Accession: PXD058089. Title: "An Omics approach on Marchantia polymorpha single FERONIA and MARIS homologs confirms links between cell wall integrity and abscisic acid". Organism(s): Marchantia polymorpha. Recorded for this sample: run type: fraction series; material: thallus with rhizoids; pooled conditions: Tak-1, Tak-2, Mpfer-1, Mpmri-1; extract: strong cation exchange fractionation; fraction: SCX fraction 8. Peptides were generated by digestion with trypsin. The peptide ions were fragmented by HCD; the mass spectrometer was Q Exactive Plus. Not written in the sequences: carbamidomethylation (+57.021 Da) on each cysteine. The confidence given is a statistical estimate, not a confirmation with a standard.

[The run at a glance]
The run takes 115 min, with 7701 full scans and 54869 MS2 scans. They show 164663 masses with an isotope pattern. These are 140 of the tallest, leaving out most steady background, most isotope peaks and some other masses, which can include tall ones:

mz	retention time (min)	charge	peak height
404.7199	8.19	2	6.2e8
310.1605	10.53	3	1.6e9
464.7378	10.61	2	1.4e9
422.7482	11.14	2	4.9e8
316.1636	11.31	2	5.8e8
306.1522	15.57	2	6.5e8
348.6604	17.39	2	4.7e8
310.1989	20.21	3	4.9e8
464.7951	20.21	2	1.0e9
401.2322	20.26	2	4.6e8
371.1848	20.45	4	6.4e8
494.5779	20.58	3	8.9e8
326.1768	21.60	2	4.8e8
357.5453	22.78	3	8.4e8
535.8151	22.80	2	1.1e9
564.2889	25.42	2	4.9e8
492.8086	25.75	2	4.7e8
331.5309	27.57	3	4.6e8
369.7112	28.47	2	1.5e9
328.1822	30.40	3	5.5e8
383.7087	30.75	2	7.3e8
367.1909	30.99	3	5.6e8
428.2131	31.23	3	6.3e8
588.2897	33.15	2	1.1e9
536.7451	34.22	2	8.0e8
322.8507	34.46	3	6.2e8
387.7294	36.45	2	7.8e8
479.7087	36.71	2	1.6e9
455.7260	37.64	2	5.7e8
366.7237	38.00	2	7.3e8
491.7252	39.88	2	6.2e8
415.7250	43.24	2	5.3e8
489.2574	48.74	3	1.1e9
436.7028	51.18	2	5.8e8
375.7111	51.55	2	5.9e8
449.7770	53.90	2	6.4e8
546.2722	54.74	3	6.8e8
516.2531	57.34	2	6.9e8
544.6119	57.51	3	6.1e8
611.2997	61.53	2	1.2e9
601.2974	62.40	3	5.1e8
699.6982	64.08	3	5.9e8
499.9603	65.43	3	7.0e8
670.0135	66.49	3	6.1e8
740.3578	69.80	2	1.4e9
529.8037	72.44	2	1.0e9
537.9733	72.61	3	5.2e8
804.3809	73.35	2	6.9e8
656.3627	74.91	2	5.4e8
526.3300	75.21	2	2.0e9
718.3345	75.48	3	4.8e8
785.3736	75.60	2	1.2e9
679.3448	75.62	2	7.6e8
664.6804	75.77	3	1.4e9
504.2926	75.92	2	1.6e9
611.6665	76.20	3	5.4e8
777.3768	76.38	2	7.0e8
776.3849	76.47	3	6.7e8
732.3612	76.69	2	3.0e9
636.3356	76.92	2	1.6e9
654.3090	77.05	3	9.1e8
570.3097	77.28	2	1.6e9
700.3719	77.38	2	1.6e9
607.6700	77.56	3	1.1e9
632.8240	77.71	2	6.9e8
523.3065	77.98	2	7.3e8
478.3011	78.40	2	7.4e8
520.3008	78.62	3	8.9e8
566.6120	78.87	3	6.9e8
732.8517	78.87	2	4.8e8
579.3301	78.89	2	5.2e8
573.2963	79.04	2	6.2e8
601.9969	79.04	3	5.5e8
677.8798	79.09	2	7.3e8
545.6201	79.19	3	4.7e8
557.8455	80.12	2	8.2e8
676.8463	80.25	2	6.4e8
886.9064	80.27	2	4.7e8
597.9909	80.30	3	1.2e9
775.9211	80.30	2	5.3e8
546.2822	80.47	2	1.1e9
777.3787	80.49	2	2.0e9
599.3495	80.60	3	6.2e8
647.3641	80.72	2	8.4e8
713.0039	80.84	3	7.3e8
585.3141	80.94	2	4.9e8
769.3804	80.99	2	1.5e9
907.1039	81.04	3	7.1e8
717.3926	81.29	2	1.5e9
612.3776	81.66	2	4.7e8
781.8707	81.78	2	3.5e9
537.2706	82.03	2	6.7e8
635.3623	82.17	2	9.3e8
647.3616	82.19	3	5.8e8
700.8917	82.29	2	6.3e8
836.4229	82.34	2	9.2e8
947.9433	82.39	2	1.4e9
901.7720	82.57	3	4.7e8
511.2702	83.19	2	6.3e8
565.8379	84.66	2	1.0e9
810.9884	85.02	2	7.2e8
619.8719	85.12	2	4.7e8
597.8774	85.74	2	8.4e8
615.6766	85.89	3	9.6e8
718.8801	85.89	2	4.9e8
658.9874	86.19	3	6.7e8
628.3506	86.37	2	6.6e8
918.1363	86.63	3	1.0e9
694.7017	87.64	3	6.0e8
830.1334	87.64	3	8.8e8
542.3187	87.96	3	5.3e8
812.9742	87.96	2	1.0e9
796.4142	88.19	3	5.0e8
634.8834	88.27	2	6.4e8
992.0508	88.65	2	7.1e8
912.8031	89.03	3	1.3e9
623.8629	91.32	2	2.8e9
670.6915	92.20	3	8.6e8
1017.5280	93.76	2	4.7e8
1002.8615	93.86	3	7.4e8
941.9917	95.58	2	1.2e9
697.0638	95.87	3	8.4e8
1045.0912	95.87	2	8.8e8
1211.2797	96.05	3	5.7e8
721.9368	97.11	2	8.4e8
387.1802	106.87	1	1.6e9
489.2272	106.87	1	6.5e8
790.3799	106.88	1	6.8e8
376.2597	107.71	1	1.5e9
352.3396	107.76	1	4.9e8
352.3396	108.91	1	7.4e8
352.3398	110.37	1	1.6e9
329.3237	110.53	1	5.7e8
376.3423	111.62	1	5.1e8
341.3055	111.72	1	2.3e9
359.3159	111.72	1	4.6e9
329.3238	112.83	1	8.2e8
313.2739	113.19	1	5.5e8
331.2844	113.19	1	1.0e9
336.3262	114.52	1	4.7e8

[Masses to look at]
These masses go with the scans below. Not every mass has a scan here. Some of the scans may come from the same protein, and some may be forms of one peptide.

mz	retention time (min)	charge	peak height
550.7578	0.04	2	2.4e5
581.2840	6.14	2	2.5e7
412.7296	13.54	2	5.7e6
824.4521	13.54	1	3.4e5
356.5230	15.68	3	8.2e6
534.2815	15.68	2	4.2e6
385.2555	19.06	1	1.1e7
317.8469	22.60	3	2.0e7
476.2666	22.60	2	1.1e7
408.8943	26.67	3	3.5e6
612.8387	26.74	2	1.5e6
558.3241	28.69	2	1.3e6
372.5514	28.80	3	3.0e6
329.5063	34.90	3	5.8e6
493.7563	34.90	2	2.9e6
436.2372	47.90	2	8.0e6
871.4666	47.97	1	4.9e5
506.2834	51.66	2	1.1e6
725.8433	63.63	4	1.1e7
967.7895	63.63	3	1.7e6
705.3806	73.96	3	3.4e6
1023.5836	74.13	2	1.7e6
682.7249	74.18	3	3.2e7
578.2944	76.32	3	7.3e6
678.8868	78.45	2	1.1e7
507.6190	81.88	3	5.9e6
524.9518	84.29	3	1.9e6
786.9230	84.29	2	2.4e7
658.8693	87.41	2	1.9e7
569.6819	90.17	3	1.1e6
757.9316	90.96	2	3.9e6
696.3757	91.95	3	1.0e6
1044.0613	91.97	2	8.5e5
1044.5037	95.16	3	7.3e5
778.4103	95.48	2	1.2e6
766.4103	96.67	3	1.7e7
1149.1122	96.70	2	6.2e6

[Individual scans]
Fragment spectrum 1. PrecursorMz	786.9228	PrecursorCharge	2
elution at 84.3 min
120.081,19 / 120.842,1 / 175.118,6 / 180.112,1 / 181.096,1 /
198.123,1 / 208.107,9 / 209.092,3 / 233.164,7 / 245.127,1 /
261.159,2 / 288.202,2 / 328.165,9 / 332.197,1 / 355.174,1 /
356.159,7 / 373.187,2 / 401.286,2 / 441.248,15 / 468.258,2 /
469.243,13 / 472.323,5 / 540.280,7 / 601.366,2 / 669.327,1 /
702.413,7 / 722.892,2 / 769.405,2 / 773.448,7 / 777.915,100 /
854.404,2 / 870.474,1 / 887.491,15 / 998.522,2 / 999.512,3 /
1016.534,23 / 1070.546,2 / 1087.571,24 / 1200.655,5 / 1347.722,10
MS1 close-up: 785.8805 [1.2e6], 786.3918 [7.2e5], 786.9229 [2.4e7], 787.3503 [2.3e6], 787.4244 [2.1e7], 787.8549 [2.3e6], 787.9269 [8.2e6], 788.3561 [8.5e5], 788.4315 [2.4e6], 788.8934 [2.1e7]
Annotated peaks: imm. F (120.081), y1 (175.118), a2 (198.123), b2-H2O (208.107), b2-NH3 (209.092), internal FL-CO (233.164), internal PF (245.127), internal FL (261.159), y2 (288.202), internal FLA (332.197), b3-H2O (355.174), b3-NH3 (356.159), b3 (373.187), y3 (401.286), b4-H2O (468.258), b4-NH3 (469.243), y4 (472.323), b5-NH3 (540.280), y5 (601.366), b6-NH3 (669.327), y6 (702.413), y13^2 (722.892), y7 (773.448), precursor-H2O^2 (777.915), b8-NH3 (854.404), y8 (887.491), y9-H2O (998.522), y9-NH3 (999.512), y9 (1016.534), y10-NH3 (1070.546), y10 (1087.571), y11 (1200.655), y12 (1347.722)
Sequences that fit:
1) QPFLAENATEALLR [99%]

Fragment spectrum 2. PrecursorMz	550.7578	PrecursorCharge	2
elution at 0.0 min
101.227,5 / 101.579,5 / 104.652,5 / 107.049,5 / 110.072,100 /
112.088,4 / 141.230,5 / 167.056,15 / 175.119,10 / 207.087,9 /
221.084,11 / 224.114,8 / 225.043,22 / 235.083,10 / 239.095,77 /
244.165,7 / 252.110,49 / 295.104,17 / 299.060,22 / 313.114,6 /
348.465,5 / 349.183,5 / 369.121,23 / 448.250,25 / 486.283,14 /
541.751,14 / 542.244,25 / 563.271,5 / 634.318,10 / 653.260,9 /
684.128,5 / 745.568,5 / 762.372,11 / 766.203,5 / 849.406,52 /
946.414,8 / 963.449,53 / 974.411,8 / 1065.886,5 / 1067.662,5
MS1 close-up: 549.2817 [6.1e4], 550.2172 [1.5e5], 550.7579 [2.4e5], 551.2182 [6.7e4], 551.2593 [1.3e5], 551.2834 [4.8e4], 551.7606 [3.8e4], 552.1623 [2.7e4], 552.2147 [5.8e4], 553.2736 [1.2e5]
Annotated peaks: imm. H (110.072), imm. R-NH3 (112.088), y1 (175.119), a2 (224.114), b2-NH3 (235.083), b2 (252.110), y3 (349.183), y4 (448.250), precursor-H2O^2 (541.751), precursor-NH3^2 (542.244), y5 (563.271), y6 (634.318), b6 (653.260), y7 (762.372), y8 (849.406), y9-NH3 (946.414), y9 (963.449)
Sequences that fit:
1) HNSQADVSSR [99%]

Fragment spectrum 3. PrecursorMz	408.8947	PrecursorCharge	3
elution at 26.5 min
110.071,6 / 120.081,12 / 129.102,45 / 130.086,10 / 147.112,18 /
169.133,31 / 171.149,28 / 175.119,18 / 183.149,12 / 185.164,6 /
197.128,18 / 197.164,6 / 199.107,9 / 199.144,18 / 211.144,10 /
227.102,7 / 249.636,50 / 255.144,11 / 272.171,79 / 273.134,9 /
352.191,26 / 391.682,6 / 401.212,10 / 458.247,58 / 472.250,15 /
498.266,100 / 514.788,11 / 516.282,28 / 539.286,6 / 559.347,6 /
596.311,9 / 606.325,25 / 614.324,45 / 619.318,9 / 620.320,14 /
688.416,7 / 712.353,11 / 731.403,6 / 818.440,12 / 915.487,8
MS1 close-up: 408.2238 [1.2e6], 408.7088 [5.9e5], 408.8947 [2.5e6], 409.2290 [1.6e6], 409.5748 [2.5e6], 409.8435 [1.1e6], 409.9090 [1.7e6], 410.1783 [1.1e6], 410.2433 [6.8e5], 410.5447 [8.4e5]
Annotated peaks: b2-H2O^2 (120.081), y1 (175.119), internal LP-CO (183.149), internal PE-CO (199.107), internal LP (211.144), internal PE (227.102), y4^2 (249.636), y2-NH3 (255.144), y2 (272.171), y3 (401.212), y4 (498.266), b7-H2O (596.311), b7 (614.324)
Sequences that fit:
1) KQAAASGLPEPR [90%]

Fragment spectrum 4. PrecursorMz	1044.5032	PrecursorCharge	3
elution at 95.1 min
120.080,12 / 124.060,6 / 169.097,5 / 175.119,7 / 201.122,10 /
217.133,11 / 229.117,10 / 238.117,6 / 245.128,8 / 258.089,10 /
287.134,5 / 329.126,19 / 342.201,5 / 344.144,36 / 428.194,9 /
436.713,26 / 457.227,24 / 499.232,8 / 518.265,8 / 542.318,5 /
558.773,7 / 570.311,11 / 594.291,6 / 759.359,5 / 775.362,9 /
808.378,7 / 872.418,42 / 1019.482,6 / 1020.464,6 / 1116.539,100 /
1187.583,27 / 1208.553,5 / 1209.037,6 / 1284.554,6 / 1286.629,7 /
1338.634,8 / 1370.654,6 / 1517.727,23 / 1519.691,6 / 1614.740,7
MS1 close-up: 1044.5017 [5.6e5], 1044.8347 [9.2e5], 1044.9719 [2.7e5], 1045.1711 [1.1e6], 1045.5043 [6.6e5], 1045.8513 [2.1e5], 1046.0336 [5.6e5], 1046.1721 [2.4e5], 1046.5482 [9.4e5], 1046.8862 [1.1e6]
Annotated peaks: imm. F (120.080), internal AP (169.097), y1 (175.119), a2 (201.122), internal FP-CO (217.133), b2 (229.117), internal FP (245.128), internal PC (258.089), internal TGAG (287.134), internal PCA (329.126), internal LDI (342.201), b3 (344.144), internal PCAV (428.194), y10^2 (436.713), b4 (457.227), internal PCAVA (499.232), y6 (518.265), a5 (542.318), y12^2 (558.773), b5 (570.311), y13^2 (594.291), b13^2 (759.359), y9 (775.362), y10 (872.418), y11 (1019.482), y12 (1116.539), y13 (1187.583), b12 (1370.654), b13 (1517.727)
Sequences that fit:
1) DLDILFTAETHNFPCAVAPFPGAETGAGGR [90%]

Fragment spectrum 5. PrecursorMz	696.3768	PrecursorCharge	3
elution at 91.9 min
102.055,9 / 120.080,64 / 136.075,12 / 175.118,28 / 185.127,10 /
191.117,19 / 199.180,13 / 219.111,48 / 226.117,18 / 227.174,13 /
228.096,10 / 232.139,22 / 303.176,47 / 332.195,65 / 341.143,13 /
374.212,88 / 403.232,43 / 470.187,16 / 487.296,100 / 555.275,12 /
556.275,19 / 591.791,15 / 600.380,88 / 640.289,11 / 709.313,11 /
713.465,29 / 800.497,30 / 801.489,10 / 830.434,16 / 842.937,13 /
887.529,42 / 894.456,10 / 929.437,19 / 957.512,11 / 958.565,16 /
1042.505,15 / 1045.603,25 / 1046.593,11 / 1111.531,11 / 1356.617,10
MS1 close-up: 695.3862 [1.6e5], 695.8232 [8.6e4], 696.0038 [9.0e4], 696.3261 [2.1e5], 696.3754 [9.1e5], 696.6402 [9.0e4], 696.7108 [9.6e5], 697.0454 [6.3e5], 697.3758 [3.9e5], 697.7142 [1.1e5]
Annotated peaks: imm. E (102.055), imm. F (120.080), y1 (175.118), internal AL (185.127), a2 (191.117), internal LL-CO (199.180), b2 (219.111), internal PQ (226.117), internal LL (227.174), y2 (232.139), y3 (303.176), b3 (332.195), internal PQD (341.143), y4 (374.212), b4 (403.232), internal PQDE (470.187), y5 (487.296), y6 (600.380), internal PQDEGL (640.289), y7 (713.465), y8 (800.497), y17^2 (842.937), y9 (887.529), b9 (929.437), y10 (958.565), b10 (1042.505), y11 (1045.603), b11-H2O (1111.531)
Sequences that fit:
1) FALAPQDEGLSASSLLLAAGR [99%]

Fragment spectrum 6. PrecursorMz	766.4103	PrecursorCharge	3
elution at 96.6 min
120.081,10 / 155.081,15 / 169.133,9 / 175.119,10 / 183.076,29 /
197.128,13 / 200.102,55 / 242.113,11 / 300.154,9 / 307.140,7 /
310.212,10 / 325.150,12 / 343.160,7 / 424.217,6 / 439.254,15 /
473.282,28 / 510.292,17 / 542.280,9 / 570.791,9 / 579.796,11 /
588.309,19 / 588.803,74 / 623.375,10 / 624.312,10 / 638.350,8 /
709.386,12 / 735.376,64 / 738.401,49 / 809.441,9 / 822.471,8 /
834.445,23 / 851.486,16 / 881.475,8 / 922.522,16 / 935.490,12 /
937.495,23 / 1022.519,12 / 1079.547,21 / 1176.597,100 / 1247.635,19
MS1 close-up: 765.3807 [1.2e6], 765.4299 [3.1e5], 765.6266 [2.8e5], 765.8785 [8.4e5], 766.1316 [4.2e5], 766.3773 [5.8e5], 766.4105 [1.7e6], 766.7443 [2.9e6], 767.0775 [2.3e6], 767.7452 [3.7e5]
Annotated peaks: imm. F (120.081), internal PG (155.081), internal PV-CO (169.133), y1 (175.119), b2-NH3 (183.076), internal PV (197.128), b2 (200.102), internal PGS (242.113), internal ALD (300.154), internal PVL (310.212), internal PGST (343.160), internal PVLE (439.254), y4 (473.282), internal PVLEA (510.292), y11-H2O^2 (579.796), y5 (588.309), y11^2 (588.803), internal PVLEAL (623.375), b6 (638.350), b7 (709.386), y6 (735.376), b8 (822.471), y7 (834.445), y8 (935.490), b9 (937.495), y9 (1022.519), y10 (1079.547), y11 (1176.597), y12 (1247.635)
Sequences that fit:
1) AQPVLEALDIAPGSTVFDALNR [99%]

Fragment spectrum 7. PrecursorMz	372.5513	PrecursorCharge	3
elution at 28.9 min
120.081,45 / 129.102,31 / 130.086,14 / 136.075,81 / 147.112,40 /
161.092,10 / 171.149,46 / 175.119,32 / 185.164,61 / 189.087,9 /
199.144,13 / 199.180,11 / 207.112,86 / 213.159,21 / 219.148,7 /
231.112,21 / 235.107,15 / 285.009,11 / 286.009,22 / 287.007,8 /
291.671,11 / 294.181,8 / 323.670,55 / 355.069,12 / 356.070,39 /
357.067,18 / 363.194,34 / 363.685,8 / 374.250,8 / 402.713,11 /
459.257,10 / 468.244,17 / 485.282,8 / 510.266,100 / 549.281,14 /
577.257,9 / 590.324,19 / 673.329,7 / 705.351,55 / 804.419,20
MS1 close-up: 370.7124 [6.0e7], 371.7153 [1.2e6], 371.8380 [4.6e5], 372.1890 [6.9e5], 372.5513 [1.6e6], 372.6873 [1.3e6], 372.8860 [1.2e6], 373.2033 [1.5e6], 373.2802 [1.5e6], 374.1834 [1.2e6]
Annotated peaks: y1-H2O (129.102), y1-NH3 (130.086), y1 (147.112), a2 (171.149), b2 (199.144), y3 (374.250), y7^2 (402.713), y8^2 (459.257), y4-H2O (485.282), y5 (590.324), y6 (705.351), y7 (804.419)
Sequences that fit:
1) VVLVDSEARK [99%]

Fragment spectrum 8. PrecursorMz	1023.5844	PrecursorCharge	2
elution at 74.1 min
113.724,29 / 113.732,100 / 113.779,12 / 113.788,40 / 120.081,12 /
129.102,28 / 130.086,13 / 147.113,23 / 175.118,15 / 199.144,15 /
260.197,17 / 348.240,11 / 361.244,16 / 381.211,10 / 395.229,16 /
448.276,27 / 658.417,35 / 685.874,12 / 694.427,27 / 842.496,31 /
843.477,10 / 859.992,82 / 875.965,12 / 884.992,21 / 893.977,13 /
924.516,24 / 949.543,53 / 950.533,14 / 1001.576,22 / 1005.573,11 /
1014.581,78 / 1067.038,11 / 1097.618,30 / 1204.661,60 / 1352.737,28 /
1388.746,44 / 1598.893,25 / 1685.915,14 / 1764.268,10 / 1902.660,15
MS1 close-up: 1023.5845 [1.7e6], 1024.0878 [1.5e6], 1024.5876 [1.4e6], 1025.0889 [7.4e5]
Annotated peaks: y1-H2O (129.102), y1-NH3 (130.086), y1 (147.113), b2 (199.144), y2 (260.197), y3 (361.244), internal PSPL (395.229), y4 (448.276), y6 (658.417), b14-H2O^2 (685.874), b6 (694.427), y8 (842.496), b17^2 (843.477), y17^2 (859.992), b18-H2O^2 (884.992), b18^2 (893.977), y18^2 (924.516), b9 (949.543), b19^2 (950.533), precursor-H2O^2 (1014.581), y11 (1097.618), b12 (1204.661), y14 (1352.737), b14 (1388.746), b16 (1598.893), b17 (1685.915)
Sequences that fit:
1) VVEPLRPSAPGTPSPLSTIK [99%]

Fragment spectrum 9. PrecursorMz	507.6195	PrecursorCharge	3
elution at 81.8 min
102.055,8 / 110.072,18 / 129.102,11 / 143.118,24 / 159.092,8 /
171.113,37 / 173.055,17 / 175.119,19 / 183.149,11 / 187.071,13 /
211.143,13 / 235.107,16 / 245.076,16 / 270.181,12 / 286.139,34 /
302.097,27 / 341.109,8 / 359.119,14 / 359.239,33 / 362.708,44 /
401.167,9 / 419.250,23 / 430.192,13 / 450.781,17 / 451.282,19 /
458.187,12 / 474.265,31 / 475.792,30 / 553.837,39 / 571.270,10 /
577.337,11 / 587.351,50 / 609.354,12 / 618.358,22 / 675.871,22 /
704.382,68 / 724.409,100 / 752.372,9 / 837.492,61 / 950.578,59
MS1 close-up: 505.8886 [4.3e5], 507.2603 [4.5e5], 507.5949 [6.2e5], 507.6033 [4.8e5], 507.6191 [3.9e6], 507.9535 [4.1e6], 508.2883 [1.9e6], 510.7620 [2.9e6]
Annotated peaks: imm. E (102.055), imm. H (110.072), a2 (143.118), b2 (171.113), internal GD (173.055), y1 (175.119), internal EG (187.071), internal DE (245.076), internal GVL (270.181), b3 (286.139), internal GDE (302.097), internal GDEG (359.119), y3 (359.239), y6^2 (362.708), internal DEGV (401.167), y7^2 (419.250), y4 (474.265), y8^2 (475.792), y10^2 (553.837), b6 (571.270), y5 (587.351), y11-H2O^2 (609.354), y11^2 (618.358), y12^2 (675.871), y13^2 (704.382), y6 (724.409), y7 (837.492), y8 (950.578)
Sequences that fit:
1) LGDEGVLLHIDLAR [99%]

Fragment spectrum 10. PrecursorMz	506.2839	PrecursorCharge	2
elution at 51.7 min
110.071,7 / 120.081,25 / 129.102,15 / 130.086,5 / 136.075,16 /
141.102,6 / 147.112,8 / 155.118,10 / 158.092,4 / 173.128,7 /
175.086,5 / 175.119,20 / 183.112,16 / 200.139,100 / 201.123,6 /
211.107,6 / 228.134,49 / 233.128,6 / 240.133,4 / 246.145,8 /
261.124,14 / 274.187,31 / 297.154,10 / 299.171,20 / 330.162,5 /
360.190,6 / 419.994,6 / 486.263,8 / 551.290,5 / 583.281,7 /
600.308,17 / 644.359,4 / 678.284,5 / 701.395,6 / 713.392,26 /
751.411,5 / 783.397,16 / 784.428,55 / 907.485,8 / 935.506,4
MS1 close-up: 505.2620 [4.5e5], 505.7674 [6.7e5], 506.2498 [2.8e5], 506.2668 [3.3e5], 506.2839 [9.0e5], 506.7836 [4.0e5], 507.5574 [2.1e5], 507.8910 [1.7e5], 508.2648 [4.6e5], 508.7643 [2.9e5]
Annotated peaks: y1-NH3 (158.092), y1 (175.119), a2 (200.139), b2-NH3 (211.107), b2 (228.134), y2 (274.187), b3 (299.171), y4 (486.263), y5-NH3 (583.281), y5 (600.308), y6 (713.392), y7 (784.428)
Sequences that fit:
1) NLAINPDVR [99%]

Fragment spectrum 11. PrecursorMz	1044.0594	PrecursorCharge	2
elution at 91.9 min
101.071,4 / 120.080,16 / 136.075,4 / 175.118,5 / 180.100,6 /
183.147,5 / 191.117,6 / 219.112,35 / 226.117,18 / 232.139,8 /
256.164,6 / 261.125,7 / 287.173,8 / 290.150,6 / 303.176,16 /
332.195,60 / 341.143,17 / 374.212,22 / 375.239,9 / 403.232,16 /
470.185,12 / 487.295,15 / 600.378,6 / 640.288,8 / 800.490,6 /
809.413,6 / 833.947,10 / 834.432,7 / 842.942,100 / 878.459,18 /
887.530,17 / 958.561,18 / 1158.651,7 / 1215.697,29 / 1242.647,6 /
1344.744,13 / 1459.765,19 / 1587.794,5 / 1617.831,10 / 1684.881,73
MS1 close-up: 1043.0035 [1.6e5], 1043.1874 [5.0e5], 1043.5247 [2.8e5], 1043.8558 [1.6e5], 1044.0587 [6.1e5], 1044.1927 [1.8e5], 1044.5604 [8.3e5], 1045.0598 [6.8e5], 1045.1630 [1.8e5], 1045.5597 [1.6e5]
The same neutral mass as scan 5, in a different charge state and at about the same time. Recurring here: that scan's y3, y4, y5, y6, y8, y9, y10 and y17^2.
Annotated peaks: imm. Q (101.071), imm. F (120.080), y1 (175.118), a2 (191.117), b2 (219.112), internal PQ (226.117), y2 (232.139), internal ALA (256.164), y3 (303.176), b3 (332.195), internal PQD (341.143), y4 (374.212), a4 (375.239), b4 (403.232), internal PQDE (470.185), y5 (487.295), y6 (600.378), internal PQDEGL (640.288), y8 (800.490), y17-NH3^2 (834.432), y17^2 (842.942), y18^2 (878.459), y9 (887.530), y10 (958.561), y13 (1215.697), y14 (1344.744), y15 (1459.765), y17 (1684.881)
Sequences that fit:
1) FALAPQDEGLSASSLLLAAGR [99%]

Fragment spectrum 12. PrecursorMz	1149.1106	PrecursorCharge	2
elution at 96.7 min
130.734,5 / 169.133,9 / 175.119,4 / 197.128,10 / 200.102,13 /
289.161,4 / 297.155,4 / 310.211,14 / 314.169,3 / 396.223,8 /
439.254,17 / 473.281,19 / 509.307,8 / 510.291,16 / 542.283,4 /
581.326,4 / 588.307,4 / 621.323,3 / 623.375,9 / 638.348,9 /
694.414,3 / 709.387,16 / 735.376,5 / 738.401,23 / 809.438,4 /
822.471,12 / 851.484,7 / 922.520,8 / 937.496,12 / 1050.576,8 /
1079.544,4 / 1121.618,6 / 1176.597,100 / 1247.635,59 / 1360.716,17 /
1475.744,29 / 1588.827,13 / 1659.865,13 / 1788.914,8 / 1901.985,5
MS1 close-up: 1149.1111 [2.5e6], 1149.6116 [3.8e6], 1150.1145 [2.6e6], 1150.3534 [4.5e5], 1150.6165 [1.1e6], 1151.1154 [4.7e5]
Same neutral mass as scan 6, in a different charge state and at about the same time. Shared peaks include scan 6's b9, y1, y4, y5, y6, y10, y11 and y12.
Annotated peaks: internal PV-CO (169.133), y1 (175.119), internal PV (197.128), b2 (200.102), y2 (289.161), b3 (297.155), internal PVL (310.211), internal LEA (314.169), b4 (396.223), internal PVLE (439.254), y4 (473.281), b5 (509.307), internal PVLEA (510.291), y5 (588.307), b6-NH3 (621.323), internal PVLEAL (623.375), b6 (638.348), b7 (709.387), y6 (735.376), b8 (822.471), b9 (937.496), b10 (1050.576), y10 (1079.544), b11 (1121.618), y11 (1176.597), y12 (1247.635), y13 (1360.716), y14 (1475.744), y15 (1588.827), y16 (1659.865), y17 (1788.914), y18 (1901.985)
Sequences that fit:
1) AQPVLEALDIAPGSTVFDALNR [99%]

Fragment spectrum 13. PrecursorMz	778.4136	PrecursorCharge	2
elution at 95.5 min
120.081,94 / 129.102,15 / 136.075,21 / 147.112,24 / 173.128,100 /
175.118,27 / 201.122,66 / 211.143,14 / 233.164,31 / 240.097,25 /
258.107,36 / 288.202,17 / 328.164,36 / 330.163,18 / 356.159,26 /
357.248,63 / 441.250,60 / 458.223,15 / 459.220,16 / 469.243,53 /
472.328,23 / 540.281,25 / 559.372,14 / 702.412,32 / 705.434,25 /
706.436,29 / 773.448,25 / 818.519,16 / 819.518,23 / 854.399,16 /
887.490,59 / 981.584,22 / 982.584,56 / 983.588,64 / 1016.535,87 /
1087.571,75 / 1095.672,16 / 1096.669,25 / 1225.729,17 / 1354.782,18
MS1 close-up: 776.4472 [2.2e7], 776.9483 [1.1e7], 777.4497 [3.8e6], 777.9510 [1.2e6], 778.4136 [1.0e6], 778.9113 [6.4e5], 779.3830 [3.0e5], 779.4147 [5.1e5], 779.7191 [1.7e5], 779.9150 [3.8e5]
Against scan 1, the neutral mass is about 17.02 Da lighter. Shared peaks include that scan's y1, y2, y6, y7, y8, y9 and y10. Moved by the same mass: scan 1's b3 to 356.159.
Annotated peaks: imm. F (120.081), y1 (175.118), y2 (288.202), a3 (328.164), b3 (356.159), a4 (441.250), b4 (469.243), b5 (540.281), y6 (702.412), y7 (773.448), b8 (854.399), y8 (887.490), y9 (1016.535), y10 (1087.571)
Sequences that fit:
1) [-17.0265]-QPFLAENATEALLR [90%]

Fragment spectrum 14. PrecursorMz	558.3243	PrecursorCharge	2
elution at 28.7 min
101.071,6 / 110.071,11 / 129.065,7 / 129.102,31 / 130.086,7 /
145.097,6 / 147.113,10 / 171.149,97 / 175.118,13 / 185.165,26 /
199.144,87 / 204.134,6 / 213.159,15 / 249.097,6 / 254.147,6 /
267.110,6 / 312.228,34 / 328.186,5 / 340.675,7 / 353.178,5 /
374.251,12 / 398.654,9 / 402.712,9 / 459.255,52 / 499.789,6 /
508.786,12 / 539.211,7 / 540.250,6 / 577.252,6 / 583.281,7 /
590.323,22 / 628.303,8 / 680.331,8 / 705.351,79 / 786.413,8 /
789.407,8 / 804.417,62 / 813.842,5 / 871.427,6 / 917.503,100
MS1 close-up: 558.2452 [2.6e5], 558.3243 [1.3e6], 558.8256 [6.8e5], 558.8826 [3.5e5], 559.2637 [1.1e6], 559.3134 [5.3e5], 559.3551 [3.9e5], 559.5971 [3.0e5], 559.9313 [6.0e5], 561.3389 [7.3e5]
The same neutral mass as scan 7, in a different charge state and at about the same time. Recurring here: that scan's b2, y1, y3, y5, y6, y7, y7^2 and y8^2.
Annotated peaks: y1-H2O (129.102), y1-NH3 (130.086), y1 (147.113), a2 (171.149), internal VL-CO (185.165), b2 (199.144), internal VL (213.159), b3 (312.228), internal LVD (328.186), y6^2 (353.178), y3 (374.251), y7^2 (402.712), y8^2 (459.255), y9-H2O^2 (499.789), y9^2 (508.786), y5 (590.323), y6 (705.351), y7-H2O (786.413), y7 (804.417), y8 (917.503)
Sequences that fit:
1) VVLVDSEARK [99%]

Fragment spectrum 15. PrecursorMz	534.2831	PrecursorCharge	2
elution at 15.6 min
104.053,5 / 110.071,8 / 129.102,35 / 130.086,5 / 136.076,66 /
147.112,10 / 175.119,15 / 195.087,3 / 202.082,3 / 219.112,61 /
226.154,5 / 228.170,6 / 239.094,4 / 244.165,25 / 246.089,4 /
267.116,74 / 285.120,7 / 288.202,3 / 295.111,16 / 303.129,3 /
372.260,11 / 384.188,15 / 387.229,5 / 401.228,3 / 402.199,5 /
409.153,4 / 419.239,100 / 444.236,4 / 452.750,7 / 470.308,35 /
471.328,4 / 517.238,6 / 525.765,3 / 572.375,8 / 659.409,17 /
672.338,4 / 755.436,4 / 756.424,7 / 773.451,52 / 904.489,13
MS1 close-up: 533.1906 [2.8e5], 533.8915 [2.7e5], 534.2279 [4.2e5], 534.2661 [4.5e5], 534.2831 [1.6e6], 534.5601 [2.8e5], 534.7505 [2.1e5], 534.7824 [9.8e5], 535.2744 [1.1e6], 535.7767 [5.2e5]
Annotated peaks: imm. M (104.053), y1-H2O (129.102), y1-NH3 (130.086), imm. Y (136.076), y1 (147.112), internal NS (202.082), y2-H2O (226.154), internal VK (228.170), y2 (244.165), internal MN (246.089), a2 (267.116), internal NST-H2O (285.120), b2 (295.111), internal NST (303.129), y3 (372.260), y7^2 (387.229), internal NSTV (402.199), b3 (409.153), y8-NH3^2 (444.236), y8^2 (452.750), y4 (471.328), precursor-NH3^2 (525.765), y5 (572.375), y6 (659.409), y7-H2O (755.436), y7-NH3 (756.424), y7 (773.451), y8 (904.489)
Sequences that fit:
1) YMNSTVKPK [99%]

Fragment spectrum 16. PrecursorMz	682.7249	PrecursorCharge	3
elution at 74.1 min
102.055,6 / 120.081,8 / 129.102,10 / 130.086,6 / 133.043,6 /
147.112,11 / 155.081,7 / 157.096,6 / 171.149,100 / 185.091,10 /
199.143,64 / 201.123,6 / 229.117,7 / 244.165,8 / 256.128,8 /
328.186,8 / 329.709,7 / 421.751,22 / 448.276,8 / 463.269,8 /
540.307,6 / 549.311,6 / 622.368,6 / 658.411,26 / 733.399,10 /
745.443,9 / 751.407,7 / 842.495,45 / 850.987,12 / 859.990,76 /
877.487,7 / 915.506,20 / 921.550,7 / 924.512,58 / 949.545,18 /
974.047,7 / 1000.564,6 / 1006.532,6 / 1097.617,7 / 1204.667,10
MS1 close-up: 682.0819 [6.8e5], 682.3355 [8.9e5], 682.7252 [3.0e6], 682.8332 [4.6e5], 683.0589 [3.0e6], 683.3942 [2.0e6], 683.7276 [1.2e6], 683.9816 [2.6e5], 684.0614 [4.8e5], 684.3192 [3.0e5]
Same neutral mass as scan 8, in a different charge state and at about the same time. Shared peaks include scan 8's b12, y1, y4, y6, y8, y11, y17^2 and y18^2.
Annotated peaks: imm. E (102.055), y1-H2O (129.102), y1-NH3 (130.086), y1 (147.112), internal PG (155.081), internal PS-CO (157.096), a2 (171.149), internal PS (185.091), b2 (199.143), internal LS (201.123), internal VE (229.117), internal PSA (256.128), b3 (328.186), y6^2 (329.709), y8^2 (421.751), y4 (448.276), y9-H2O^2 (463.269), y11-H2O^2 (540.307), y11^2 (549.311), internal PLRPSA (622.368), y6 (658.411), y7 (745.443), y8 (842.495), y17-H2O^2 (850.987), y17^2 (859.990), y18-H2O^2 (915.506), a9 (921.550), y18^2 (924.512), b9 (949.545), y19^2 (974.047), y10 (1000.564), y11 (1097.617), b12 (1204.667)
Sequences that fit:
1) VVEPLRPSAPGTPSPLSTIK [99%]

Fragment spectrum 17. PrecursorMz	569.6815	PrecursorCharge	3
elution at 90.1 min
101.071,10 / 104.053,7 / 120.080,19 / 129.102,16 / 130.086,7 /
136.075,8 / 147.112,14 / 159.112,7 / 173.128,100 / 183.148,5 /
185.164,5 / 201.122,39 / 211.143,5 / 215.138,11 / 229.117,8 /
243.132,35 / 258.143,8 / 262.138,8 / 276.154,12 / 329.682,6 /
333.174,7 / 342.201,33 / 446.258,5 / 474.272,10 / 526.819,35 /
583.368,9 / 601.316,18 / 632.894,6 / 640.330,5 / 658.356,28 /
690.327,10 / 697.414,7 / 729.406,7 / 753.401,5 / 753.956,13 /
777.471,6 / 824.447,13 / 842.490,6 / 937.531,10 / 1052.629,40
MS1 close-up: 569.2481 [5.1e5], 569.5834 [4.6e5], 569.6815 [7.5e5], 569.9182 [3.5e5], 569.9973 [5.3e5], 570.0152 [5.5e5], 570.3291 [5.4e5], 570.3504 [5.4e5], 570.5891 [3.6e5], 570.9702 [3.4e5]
Annotated peaks: y1-H2O (129.102), y1-NH3 (130.086), y1 (147.112), a2 (173.128), internal LP-CO (183.148), b2 (201.122), internal LP (211.143), internal LE-CO (215.138), internal EV (229.117), internal LE (243.132), y2-H2O (258.143), y2 (276.154), internal VLE (342.201), y9^2 (526.819), y5 (601.316), y11^2 (632.894), y12^2 (697.414), y6 (729.406), y13^2 (753.956), y7 (842.490), y9 (1052.629)
Sequences that fit:
1) TVLEVLPLLKPLDEK [99%]
Another precursor seems to contribute: KAPDDILALIPSPVMK/3 at m/z 570.00, with y4 (474.272), b6 (640.330), y6 (658.356), b8 (824.447), b9 (937.531)

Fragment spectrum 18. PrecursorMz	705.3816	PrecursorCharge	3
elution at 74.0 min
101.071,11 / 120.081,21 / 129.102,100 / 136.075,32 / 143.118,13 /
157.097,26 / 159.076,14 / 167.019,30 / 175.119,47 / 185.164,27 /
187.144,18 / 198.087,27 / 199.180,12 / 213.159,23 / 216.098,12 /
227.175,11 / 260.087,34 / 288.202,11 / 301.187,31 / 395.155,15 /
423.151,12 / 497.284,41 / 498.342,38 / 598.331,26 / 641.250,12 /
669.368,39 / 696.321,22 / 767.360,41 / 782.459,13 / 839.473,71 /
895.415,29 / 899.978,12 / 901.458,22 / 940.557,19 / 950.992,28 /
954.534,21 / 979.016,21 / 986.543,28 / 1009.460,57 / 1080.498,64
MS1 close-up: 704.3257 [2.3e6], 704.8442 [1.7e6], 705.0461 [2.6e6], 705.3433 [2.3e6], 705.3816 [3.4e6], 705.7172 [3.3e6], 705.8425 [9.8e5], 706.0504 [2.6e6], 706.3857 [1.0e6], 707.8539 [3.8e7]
Annotated peaks: imm. Y (136.075), y1 (175.119), a2 (185.164), b2 (213.159), y2 (288.202), y16^2 (901.458), y17^2 (950.992)
Sequences that fit:
1) IVVSVDGEVHVDKPTSYLR with an M+1 precursor [55%]

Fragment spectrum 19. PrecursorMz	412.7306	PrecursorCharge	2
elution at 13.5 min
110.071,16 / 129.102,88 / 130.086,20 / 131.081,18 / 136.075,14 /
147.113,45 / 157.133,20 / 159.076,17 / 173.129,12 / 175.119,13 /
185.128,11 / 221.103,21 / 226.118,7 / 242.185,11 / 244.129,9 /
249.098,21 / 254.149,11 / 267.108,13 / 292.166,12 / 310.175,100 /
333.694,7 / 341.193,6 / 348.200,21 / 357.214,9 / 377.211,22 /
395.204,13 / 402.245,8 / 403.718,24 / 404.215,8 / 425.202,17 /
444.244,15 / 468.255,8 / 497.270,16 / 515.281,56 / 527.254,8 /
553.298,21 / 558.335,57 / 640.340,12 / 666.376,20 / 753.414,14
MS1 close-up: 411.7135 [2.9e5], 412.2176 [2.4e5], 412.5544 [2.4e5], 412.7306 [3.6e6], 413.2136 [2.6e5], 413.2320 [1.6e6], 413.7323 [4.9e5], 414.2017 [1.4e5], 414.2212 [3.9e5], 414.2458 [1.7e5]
Annotated peaks: y1-H2O (129.102), y1-NH3 (130.086), a2 (131.081), imm. Y (136.075), y1 (147.113), b2 (159.076), internal LK (242.185), internal KD (244.129), b3-H2O (254.149), y2-H2O (292.166), y2 (310.175), y5^2 (333.694), internal LKD (357.214), y6^2 (377.211), precursor-NH3^2 (404.215), y3 (425.202), internal SLKD (444.244), b5-H2O (497.270), b5 (515.281), y4 (553.298), y5 (666.376), y6 (753.414)
Sequences that fit:
1) ASLKDYK [99%]

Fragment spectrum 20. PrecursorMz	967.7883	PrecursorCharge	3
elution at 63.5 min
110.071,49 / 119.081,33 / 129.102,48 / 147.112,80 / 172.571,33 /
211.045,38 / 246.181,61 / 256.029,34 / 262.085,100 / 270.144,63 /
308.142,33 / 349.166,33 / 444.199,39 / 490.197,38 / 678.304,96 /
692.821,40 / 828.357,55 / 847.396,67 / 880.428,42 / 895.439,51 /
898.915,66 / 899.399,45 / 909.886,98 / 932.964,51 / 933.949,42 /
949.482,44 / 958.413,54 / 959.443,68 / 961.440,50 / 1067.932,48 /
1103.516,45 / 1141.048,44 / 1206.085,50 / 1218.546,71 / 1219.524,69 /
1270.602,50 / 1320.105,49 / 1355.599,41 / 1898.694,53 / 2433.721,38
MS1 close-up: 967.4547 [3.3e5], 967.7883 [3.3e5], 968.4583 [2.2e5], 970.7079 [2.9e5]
Annotated peaks: imm. H (110.071), y1-H2O (129.102), y1 (147.112), y2 (246.181), b2 (262.085), b4 (490.197), y13^2 (678.304), y8 (847.396), b16^2 (898.915), y18^2 (932.964), precursor-NH3^3 (961.440), y11 (1103.516), y12 (1218.546), y13 (1355.599)
Sequences that fit:
1) TCVEMGDKNPIVSIHDQGAGGNCNVVK with an M+2 precursor [45%]
2) TCVEMGDKN[+0.9840]PIVSIHDQGAGGNCNVVK with an M+1 precursor [40%]
The extra dalton could be deamidation or an isotope peak.

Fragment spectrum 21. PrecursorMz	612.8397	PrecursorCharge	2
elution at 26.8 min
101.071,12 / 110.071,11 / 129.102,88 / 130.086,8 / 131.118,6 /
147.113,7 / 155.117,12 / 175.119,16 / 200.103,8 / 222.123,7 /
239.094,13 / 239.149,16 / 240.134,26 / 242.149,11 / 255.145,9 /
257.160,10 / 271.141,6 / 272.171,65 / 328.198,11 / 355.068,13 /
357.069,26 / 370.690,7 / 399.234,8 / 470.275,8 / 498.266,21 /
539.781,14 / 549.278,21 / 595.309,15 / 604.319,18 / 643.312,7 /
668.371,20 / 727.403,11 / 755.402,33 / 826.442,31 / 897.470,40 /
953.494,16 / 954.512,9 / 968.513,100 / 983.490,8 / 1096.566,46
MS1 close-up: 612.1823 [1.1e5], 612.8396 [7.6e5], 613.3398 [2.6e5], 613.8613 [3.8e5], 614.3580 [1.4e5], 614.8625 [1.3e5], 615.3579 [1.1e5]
Same neutral mass as scan 3, at another charge and at about the same time. Recurring here: scan 3's y1, y2 and y4.
Annotated peaks: imm. Q (101.071), y1 (175.119), internal QA (200.103), b2-H2O (239.149), b2-NH3 (240.134), y2-NH3 (255.145), b2 (257.160), internal QAA (271.141), y2 (272.171), b3 (328.198), b4 (399.234), b5 (470.275), y4 (498.266), y11-H2O^2 (539.781), precursor-NH3^2 (604.319), y6 (668.371), b8 (727.403), y7 (755.402), y8 (826.442), y9 (897.470), b10 (953.494), y10 (968.513), y11 (1096.566)
Sequences that fit:
1) KQAAASGLPEPR [99%]

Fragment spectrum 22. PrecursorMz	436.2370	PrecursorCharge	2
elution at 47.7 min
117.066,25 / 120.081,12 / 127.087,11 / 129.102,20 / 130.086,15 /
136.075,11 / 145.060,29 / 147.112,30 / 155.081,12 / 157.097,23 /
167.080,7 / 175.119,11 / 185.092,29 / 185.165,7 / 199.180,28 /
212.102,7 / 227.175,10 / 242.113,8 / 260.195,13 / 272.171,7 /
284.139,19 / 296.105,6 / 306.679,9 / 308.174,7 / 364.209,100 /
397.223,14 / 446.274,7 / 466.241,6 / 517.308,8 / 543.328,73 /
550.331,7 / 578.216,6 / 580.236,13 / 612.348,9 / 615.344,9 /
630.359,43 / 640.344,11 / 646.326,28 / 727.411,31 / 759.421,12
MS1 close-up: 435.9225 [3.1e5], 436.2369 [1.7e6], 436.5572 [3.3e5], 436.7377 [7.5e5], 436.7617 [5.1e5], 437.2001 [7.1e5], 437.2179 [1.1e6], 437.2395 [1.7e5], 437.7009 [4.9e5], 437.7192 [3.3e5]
Annotated peaks: a2 (117.066), internal GP-CO (127.087), y1-H2O (129.102), y1-NH3 (130.086), b2 (145.060), y1 (147.112), internal GP (155.081), internal PS-CO (157.097), internal PS-H2O (167.080), internal PS (185.092), b3 (242.113), y2 (260.195), y4^2 (272.171), internal PW (284.139), y5-H2O^2 (306.679), y6^2 (364.209), internal PWL (397.223), y3 (446.274), y4 (543.328), y5-H2O (612.348), y5 (630.359), y6 (727.411)
Sequences that fit:
1) SGPSPWLK [99%]

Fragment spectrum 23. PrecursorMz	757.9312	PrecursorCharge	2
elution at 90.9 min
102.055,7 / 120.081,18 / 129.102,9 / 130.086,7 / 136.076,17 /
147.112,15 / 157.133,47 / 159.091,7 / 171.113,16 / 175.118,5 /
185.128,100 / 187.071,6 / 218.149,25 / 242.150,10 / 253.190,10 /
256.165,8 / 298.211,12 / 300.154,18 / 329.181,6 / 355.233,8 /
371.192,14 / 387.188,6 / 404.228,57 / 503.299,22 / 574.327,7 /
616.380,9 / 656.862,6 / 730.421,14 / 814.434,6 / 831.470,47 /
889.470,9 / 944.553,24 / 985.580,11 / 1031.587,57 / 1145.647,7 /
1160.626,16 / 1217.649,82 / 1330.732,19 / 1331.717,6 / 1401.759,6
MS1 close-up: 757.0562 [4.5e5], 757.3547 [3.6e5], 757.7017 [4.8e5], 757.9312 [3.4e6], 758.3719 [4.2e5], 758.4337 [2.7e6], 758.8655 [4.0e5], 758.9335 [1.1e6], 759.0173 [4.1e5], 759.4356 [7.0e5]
Annotated peaks: imm. E (102.055), y1-H2O (129.102), y1-NH3 (130.086), y1 (147.112), a2 (157.133), imm. W (159.091), internal LG (171.113), b2 (185.128), internal GE (187.071), y2 (218.149), internal ALG (242.150), b3 (298.211), internal LGE (300.154), internal LTN (329.181), b4 (355.233), internal ALGE (371.192), internal LGES (387.188), y3 (404.228), y4 (503.299), y5 (616.380), y12-H2O^2 (656.862), y6 (730.421), y7 (831.470), y8 (944.553), y9 (1031.587), y10 (1160.626), y11 (1217.649), y12 (1330.732), y13 (1401.759)
Sequences that fit:
1) LALGESLTNLVWAK [99%]

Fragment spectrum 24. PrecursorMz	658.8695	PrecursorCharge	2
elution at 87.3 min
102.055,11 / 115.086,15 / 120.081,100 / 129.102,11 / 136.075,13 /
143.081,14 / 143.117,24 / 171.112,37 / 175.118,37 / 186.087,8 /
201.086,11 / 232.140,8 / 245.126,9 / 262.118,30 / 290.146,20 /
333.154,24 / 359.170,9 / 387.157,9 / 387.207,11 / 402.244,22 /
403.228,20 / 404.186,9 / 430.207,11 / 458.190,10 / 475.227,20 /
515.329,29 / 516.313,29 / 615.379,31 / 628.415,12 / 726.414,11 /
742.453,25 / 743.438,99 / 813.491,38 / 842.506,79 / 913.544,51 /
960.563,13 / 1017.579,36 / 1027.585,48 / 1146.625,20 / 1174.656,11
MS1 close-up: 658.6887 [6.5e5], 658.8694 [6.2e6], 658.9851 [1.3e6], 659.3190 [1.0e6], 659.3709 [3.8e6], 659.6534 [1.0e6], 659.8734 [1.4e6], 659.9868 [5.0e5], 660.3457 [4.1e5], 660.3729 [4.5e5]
Annotated peaks: a2 (115.086), imm. F (120.081), b2 (143.081), internal AV-CO (143.117), internal AV (171.112), y1 (175.118), internal NA (186.087), internal FN (262.118), b3 (290.146), internal AFN (333.154), y3 (403.228), b5 (475.227), y4 (516.313), y5 (615.379), y6-NH3 (726.414), y6 (743.438), y7 (842.506), y8 (913.544), b10 (1027.585), y10 (1174.656)
Sequences that fit:
1) AAFNAVQVLLDR [99%]

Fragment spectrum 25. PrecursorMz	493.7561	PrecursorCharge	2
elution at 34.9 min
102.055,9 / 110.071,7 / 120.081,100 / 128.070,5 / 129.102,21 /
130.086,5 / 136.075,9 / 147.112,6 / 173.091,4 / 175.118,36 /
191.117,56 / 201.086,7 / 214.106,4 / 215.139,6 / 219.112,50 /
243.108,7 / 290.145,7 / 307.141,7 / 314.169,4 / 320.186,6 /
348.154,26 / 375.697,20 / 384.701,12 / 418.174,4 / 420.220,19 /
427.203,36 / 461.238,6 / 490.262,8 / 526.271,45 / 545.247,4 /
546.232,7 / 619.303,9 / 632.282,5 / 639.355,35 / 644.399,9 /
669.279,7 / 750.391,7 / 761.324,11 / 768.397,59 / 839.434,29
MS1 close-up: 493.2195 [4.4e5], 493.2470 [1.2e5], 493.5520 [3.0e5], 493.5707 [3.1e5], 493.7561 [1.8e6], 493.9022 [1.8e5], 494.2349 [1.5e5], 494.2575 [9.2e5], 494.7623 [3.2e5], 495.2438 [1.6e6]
Annotated peaks: imm. E (102.055), imm. H (110.071), imm. F (120.081), internal AE-CO (173.091), y1 (175.118), a2 (191.117), internal AE (201.086), b2 (219.112), y2 (290.145), internal AEL (314.169), b3 (348.154), y6-H2O^2 (375.697), y6^2 (384.701), y7^2 (420.220), y3 (427.203), b4 (461.238), y4 (526.271), y5 (639.355), y6-H2O (750.391), y6 (768.397), y7 (839.434)
Sequences that fit:
1) FAELVHDR [99%]

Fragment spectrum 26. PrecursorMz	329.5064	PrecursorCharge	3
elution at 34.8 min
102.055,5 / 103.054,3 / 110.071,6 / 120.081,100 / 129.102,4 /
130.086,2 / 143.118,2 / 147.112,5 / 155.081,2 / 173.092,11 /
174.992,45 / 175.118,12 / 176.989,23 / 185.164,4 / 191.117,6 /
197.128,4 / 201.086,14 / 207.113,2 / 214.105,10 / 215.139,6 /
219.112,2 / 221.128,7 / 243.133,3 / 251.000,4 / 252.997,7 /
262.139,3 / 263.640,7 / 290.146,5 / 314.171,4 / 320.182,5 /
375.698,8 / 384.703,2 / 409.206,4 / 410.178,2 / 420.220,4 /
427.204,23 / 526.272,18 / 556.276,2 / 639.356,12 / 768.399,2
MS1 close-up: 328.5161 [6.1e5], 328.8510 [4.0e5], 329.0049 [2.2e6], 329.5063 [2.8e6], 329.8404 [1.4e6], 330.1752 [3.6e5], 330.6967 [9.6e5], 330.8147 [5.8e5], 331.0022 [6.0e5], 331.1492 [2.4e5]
Same neutral mass as scan 25, in a different charge state and at about the same time. The peaks in common include that scan's y1, y2, y3, y4, y5, y6, y6^2 and y7^2.
Annotated peaks: imm. E (102.055), imm. H (110.071), imm. F (120.081), internal AE-CO (173.092), y1 (175.118), a2 (191.117), internal AE (201.086), y3^2 (214.105), internal EL-CO (215.139), b2 (219.112), internal EL (243.133), y4^2 (263.640), y2 (290.146), internal AEL (314.171), y5^2 (320.182), y6-H2O^2 (375.698), y6^2 (384.703), y3-NH3 (410.178), y7^2 (420.220), y3 (427.204), y4 (526.272), y5 (639.356), y6 (768.399)
Sequences that fit:
1) FAELVHDR [99%]

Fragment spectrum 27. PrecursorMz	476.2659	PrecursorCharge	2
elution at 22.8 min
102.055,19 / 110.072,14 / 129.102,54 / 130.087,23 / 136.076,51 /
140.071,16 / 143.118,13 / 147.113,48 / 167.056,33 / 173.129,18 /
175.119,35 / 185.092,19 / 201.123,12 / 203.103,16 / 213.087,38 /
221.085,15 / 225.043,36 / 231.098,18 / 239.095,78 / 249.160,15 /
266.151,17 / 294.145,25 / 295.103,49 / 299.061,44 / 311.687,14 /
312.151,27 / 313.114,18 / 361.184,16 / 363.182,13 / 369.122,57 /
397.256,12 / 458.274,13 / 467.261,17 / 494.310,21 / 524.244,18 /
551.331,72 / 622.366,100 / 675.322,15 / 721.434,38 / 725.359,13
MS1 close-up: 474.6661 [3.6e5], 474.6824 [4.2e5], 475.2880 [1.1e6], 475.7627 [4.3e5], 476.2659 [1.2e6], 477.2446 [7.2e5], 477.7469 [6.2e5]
Annotated peaks: a1 (102.055), imm. H (110.072), y1-H2O (129.102), y1-NH3 (130.087), y1 (147.113), internal TV-CO (173.129), internal TV (201.123), a2 (203.103), b2-H2O (213.087), b2 (231.098), y6^2 (311.687), y3 (397.256), precursor-H2O^2 (467.261), y4 (494.310), y5 (551.331), y6 (622.366), y7 (721.434)
Sequences that fit:
1) ETVAGPHLK [99%]

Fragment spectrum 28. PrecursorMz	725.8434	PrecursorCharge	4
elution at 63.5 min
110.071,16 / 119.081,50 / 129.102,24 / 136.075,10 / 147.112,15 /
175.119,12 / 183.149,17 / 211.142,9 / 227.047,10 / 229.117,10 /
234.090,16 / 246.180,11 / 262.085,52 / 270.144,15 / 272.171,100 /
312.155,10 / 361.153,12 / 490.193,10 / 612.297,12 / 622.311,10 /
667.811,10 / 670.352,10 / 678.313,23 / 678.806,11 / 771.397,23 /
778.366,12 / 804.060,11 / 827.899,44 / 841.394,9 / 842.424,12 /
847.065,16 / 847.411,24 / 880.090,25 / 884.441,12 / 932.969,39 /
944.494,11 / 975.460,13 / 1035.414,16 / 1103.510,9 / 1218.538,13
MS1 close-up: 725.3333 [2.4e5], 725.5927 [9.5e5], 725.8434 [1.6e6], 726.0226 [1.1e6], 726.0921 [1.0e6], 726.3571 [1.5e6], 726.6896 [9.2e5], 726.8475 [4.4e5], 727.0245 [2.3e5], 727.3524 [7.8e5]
Annotated peaks: imm. H (110.071), y1-H2O (129.102), y1 (147.112), internal PI-CO (183.149), internal PI (211.142), internal VE (229.117), a2 (234.090), y2 (246.180), b2 (262.085), b3 (361.153), b4 (490.193), y18^3 (622.311), y13^2 (678.313), y15^2 (778.366), y23^3 (804.060), y16^2 (827.899), b15^2 (841.394), y24^3 (847.065), y8 (847.411), y25^3 (880.090), y17^2 (884.441), y18^2 (932.969), y10 (975.460), b9 (1035.414), y11 (1103.510), y12 (1218.538)
Sequences that fit:
1) TCVEMGDKNPIVSIHDQGAGGNCNVVK with an M+1 precursor [99%]

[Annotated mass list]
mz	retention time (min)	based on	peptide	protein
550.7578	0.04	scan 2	HNSQADVSSR	Protein MON2 homolog (A0AAF6BNR1)
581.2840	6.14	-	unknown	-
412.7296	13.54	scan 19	ASLKDYK	phosphoribosylformylglycinamidine synthase (A0A176W4C9)
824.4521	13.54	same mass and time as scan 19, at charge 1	ASLKDYK	phosphoribosylformylglycinamidine synthase (A0A176W4C9)
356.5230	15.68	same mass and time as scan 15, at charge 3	YMNSTVKPK	phosphoribosylformylglycinamidine synthase (A0A176W4C9)
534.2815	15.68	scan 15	YMNSTVKPK	phosphoribosylformylglycinamidine synthase (A0A176W4C9)
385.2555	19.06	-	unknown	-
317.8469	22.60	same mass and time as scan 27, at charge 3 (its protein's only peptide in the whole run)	ETVAGPHLK	Multiple inositol polyphosphate phosphatase 1 (A0AAF6AKE1) (rests on one peptide)
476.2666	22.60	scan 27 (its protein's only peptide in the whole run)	ETVAGPHLK	Multiple inositol polyphosphate phosphatase 1 (A0AAF6AKE1) (rests on one peptide)
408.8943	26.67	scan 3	KQAAASGLPEPR	phosphoribosylformylglycinamidine synthase (A0A176W4C9)
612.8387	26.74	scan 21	KQAAASGLPEPR	phosphoribosylformylglycinamidine synthase (A0A176W4C9)
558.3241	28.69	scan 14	VVLVDSEARK	phosphoribosylformylglycinamidine synthase (A0A176W4C9)
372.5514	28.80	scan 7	VVLVDSEARK	phosphoribosylformylglycinamidine synthase (A0A176W4C9)
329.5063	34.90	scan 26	FAELVHDR	phosphoribosylformylglycinamidine synthase (A0A176W4C9)
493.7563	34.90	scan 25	FAELVHDR	phosphoribosylformylglycinamidine synthase (A0A176W4C9)
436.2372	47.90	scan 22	SGPSPWLK	phosphoribosylformylglycinamidine synthase (A0A176W4C9)
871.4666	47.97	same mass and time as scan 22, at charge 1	SGPSPWLK	phosphoribosylformylglycinamidine synthase (A0A176W4C9)
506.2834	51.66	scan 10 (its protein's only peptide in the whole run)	NLAINPDVR	B12D protein (A0AAF6AXE0) (rests on one peptide)
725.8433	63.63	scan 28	TCVEMGDKNPIVSIHDQGAGGNCNVVK with an M+1 precursor	phosphoribosylformylglycinamidine synthase (A0A176W4C9)
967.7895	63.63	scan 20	TCVEMGDKNPIVSIHDQGAGGNCNVVK with an M+2 precursor (uncertain)	phosphoribosylformylglycinamidine synthase (A0A176W4C9)
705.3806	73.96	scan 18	IVVSVDGEVHVDKPTSYLR with an M+1 precursor (uncertain)	phosphoribosylformylglycinamidine synthase (A0A176W4C9), if the peptide is right
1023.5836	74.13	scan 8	VVEPLRPSAPGTPSPLSTIK	phosphoribosylformylglycinamidine synthase (A0A176W4C9)
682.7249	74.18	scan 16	VVEPLRPSAPGTPSPLSTIK	phosphoribosylformylglycinamidine synthase (A0A176W4C9)
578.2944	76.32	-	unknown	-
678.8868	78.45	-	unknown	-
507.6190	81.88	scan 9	LGDEGVLLHIDLAR	phosphoribosylformylglycinamidine synthase (A0A176W4C9)
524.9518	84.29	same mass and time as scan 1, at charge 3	QPFLAENATEALLR	phosphoribosylformylglycinamidine synthase (A0A176W4C9)
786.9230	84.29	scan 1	QPFLAENATEALLR	phosphoribosylformylglycinamidine synthase (A0A176W4C9)
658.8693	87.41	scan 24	AAFNAVQVLLDR	phosphoribosylformylglycinamidine synthase (A0A176W4C9)
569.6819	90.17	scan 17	TVLEVLPLLKPLDEK	Protein MON2 homolog (A0AAF6BNR1)
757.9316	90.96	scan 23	LALGESLTNLVWAK	phosphoribosylformylglycinamidine synthase (A0A176W4C9)
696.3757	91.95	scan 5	FALAPQDEGLSASSLLLAAGR	Protein MON2 homolog (A0AAF6BNR1)
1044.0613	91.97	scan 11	FALAPQDEGLSASSLLLAAGR	Protein MON2 homolog (A0AAF6BNR1)
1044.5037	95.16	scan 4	DLDILFTAETHNFPCAVAPFPGAETGAGGR	phosphoribosylformylglycinamidine synthase (A0A176W4C9)
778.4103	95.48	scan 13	[-17.0265]-QPFLAENATEALLR	phosphoribosylformylglycinamidine synthase (A0A176W4C9)
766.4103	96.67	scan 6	AQPVLEALDIAPGSTVFDALNR	phosphoribosylformylglycinamidine synthase (A0A176W4C9)
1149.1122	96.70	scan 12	AQPVLEALDIAPGSTVFDALNR	phosphoribosylformylglycinamidine synthase (A0A176W4C9)

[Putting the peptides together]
- Scans 1, 3, 4, 6, 7, 8, 9, 12, 13, 14, 15, 16, 19, 20, 21, 22, 23, 24, 25, 26 and 28: 14 peptides of phosphoribosylformylglycinamidine synthase (AXG93_2015s1190, A0A176W4C9). These scans cover residues 116-129, 252-259, 391-410, 412-441, 611-637, 708-728, 752-773, 848-861, 950-963, 994-1005, 1162-1170, 1209-1215 and 1422-1429 of its 1440 residues. Scan 18 may belong here too.
- Scans 2, 5, 11 and 17: 3 peptides of Protein MON2 homolog (Mp_6g05240, A0AAF6BNR1). These scans cover residues 564-584, 989-998 and 1299-1313 of its 1737 residues.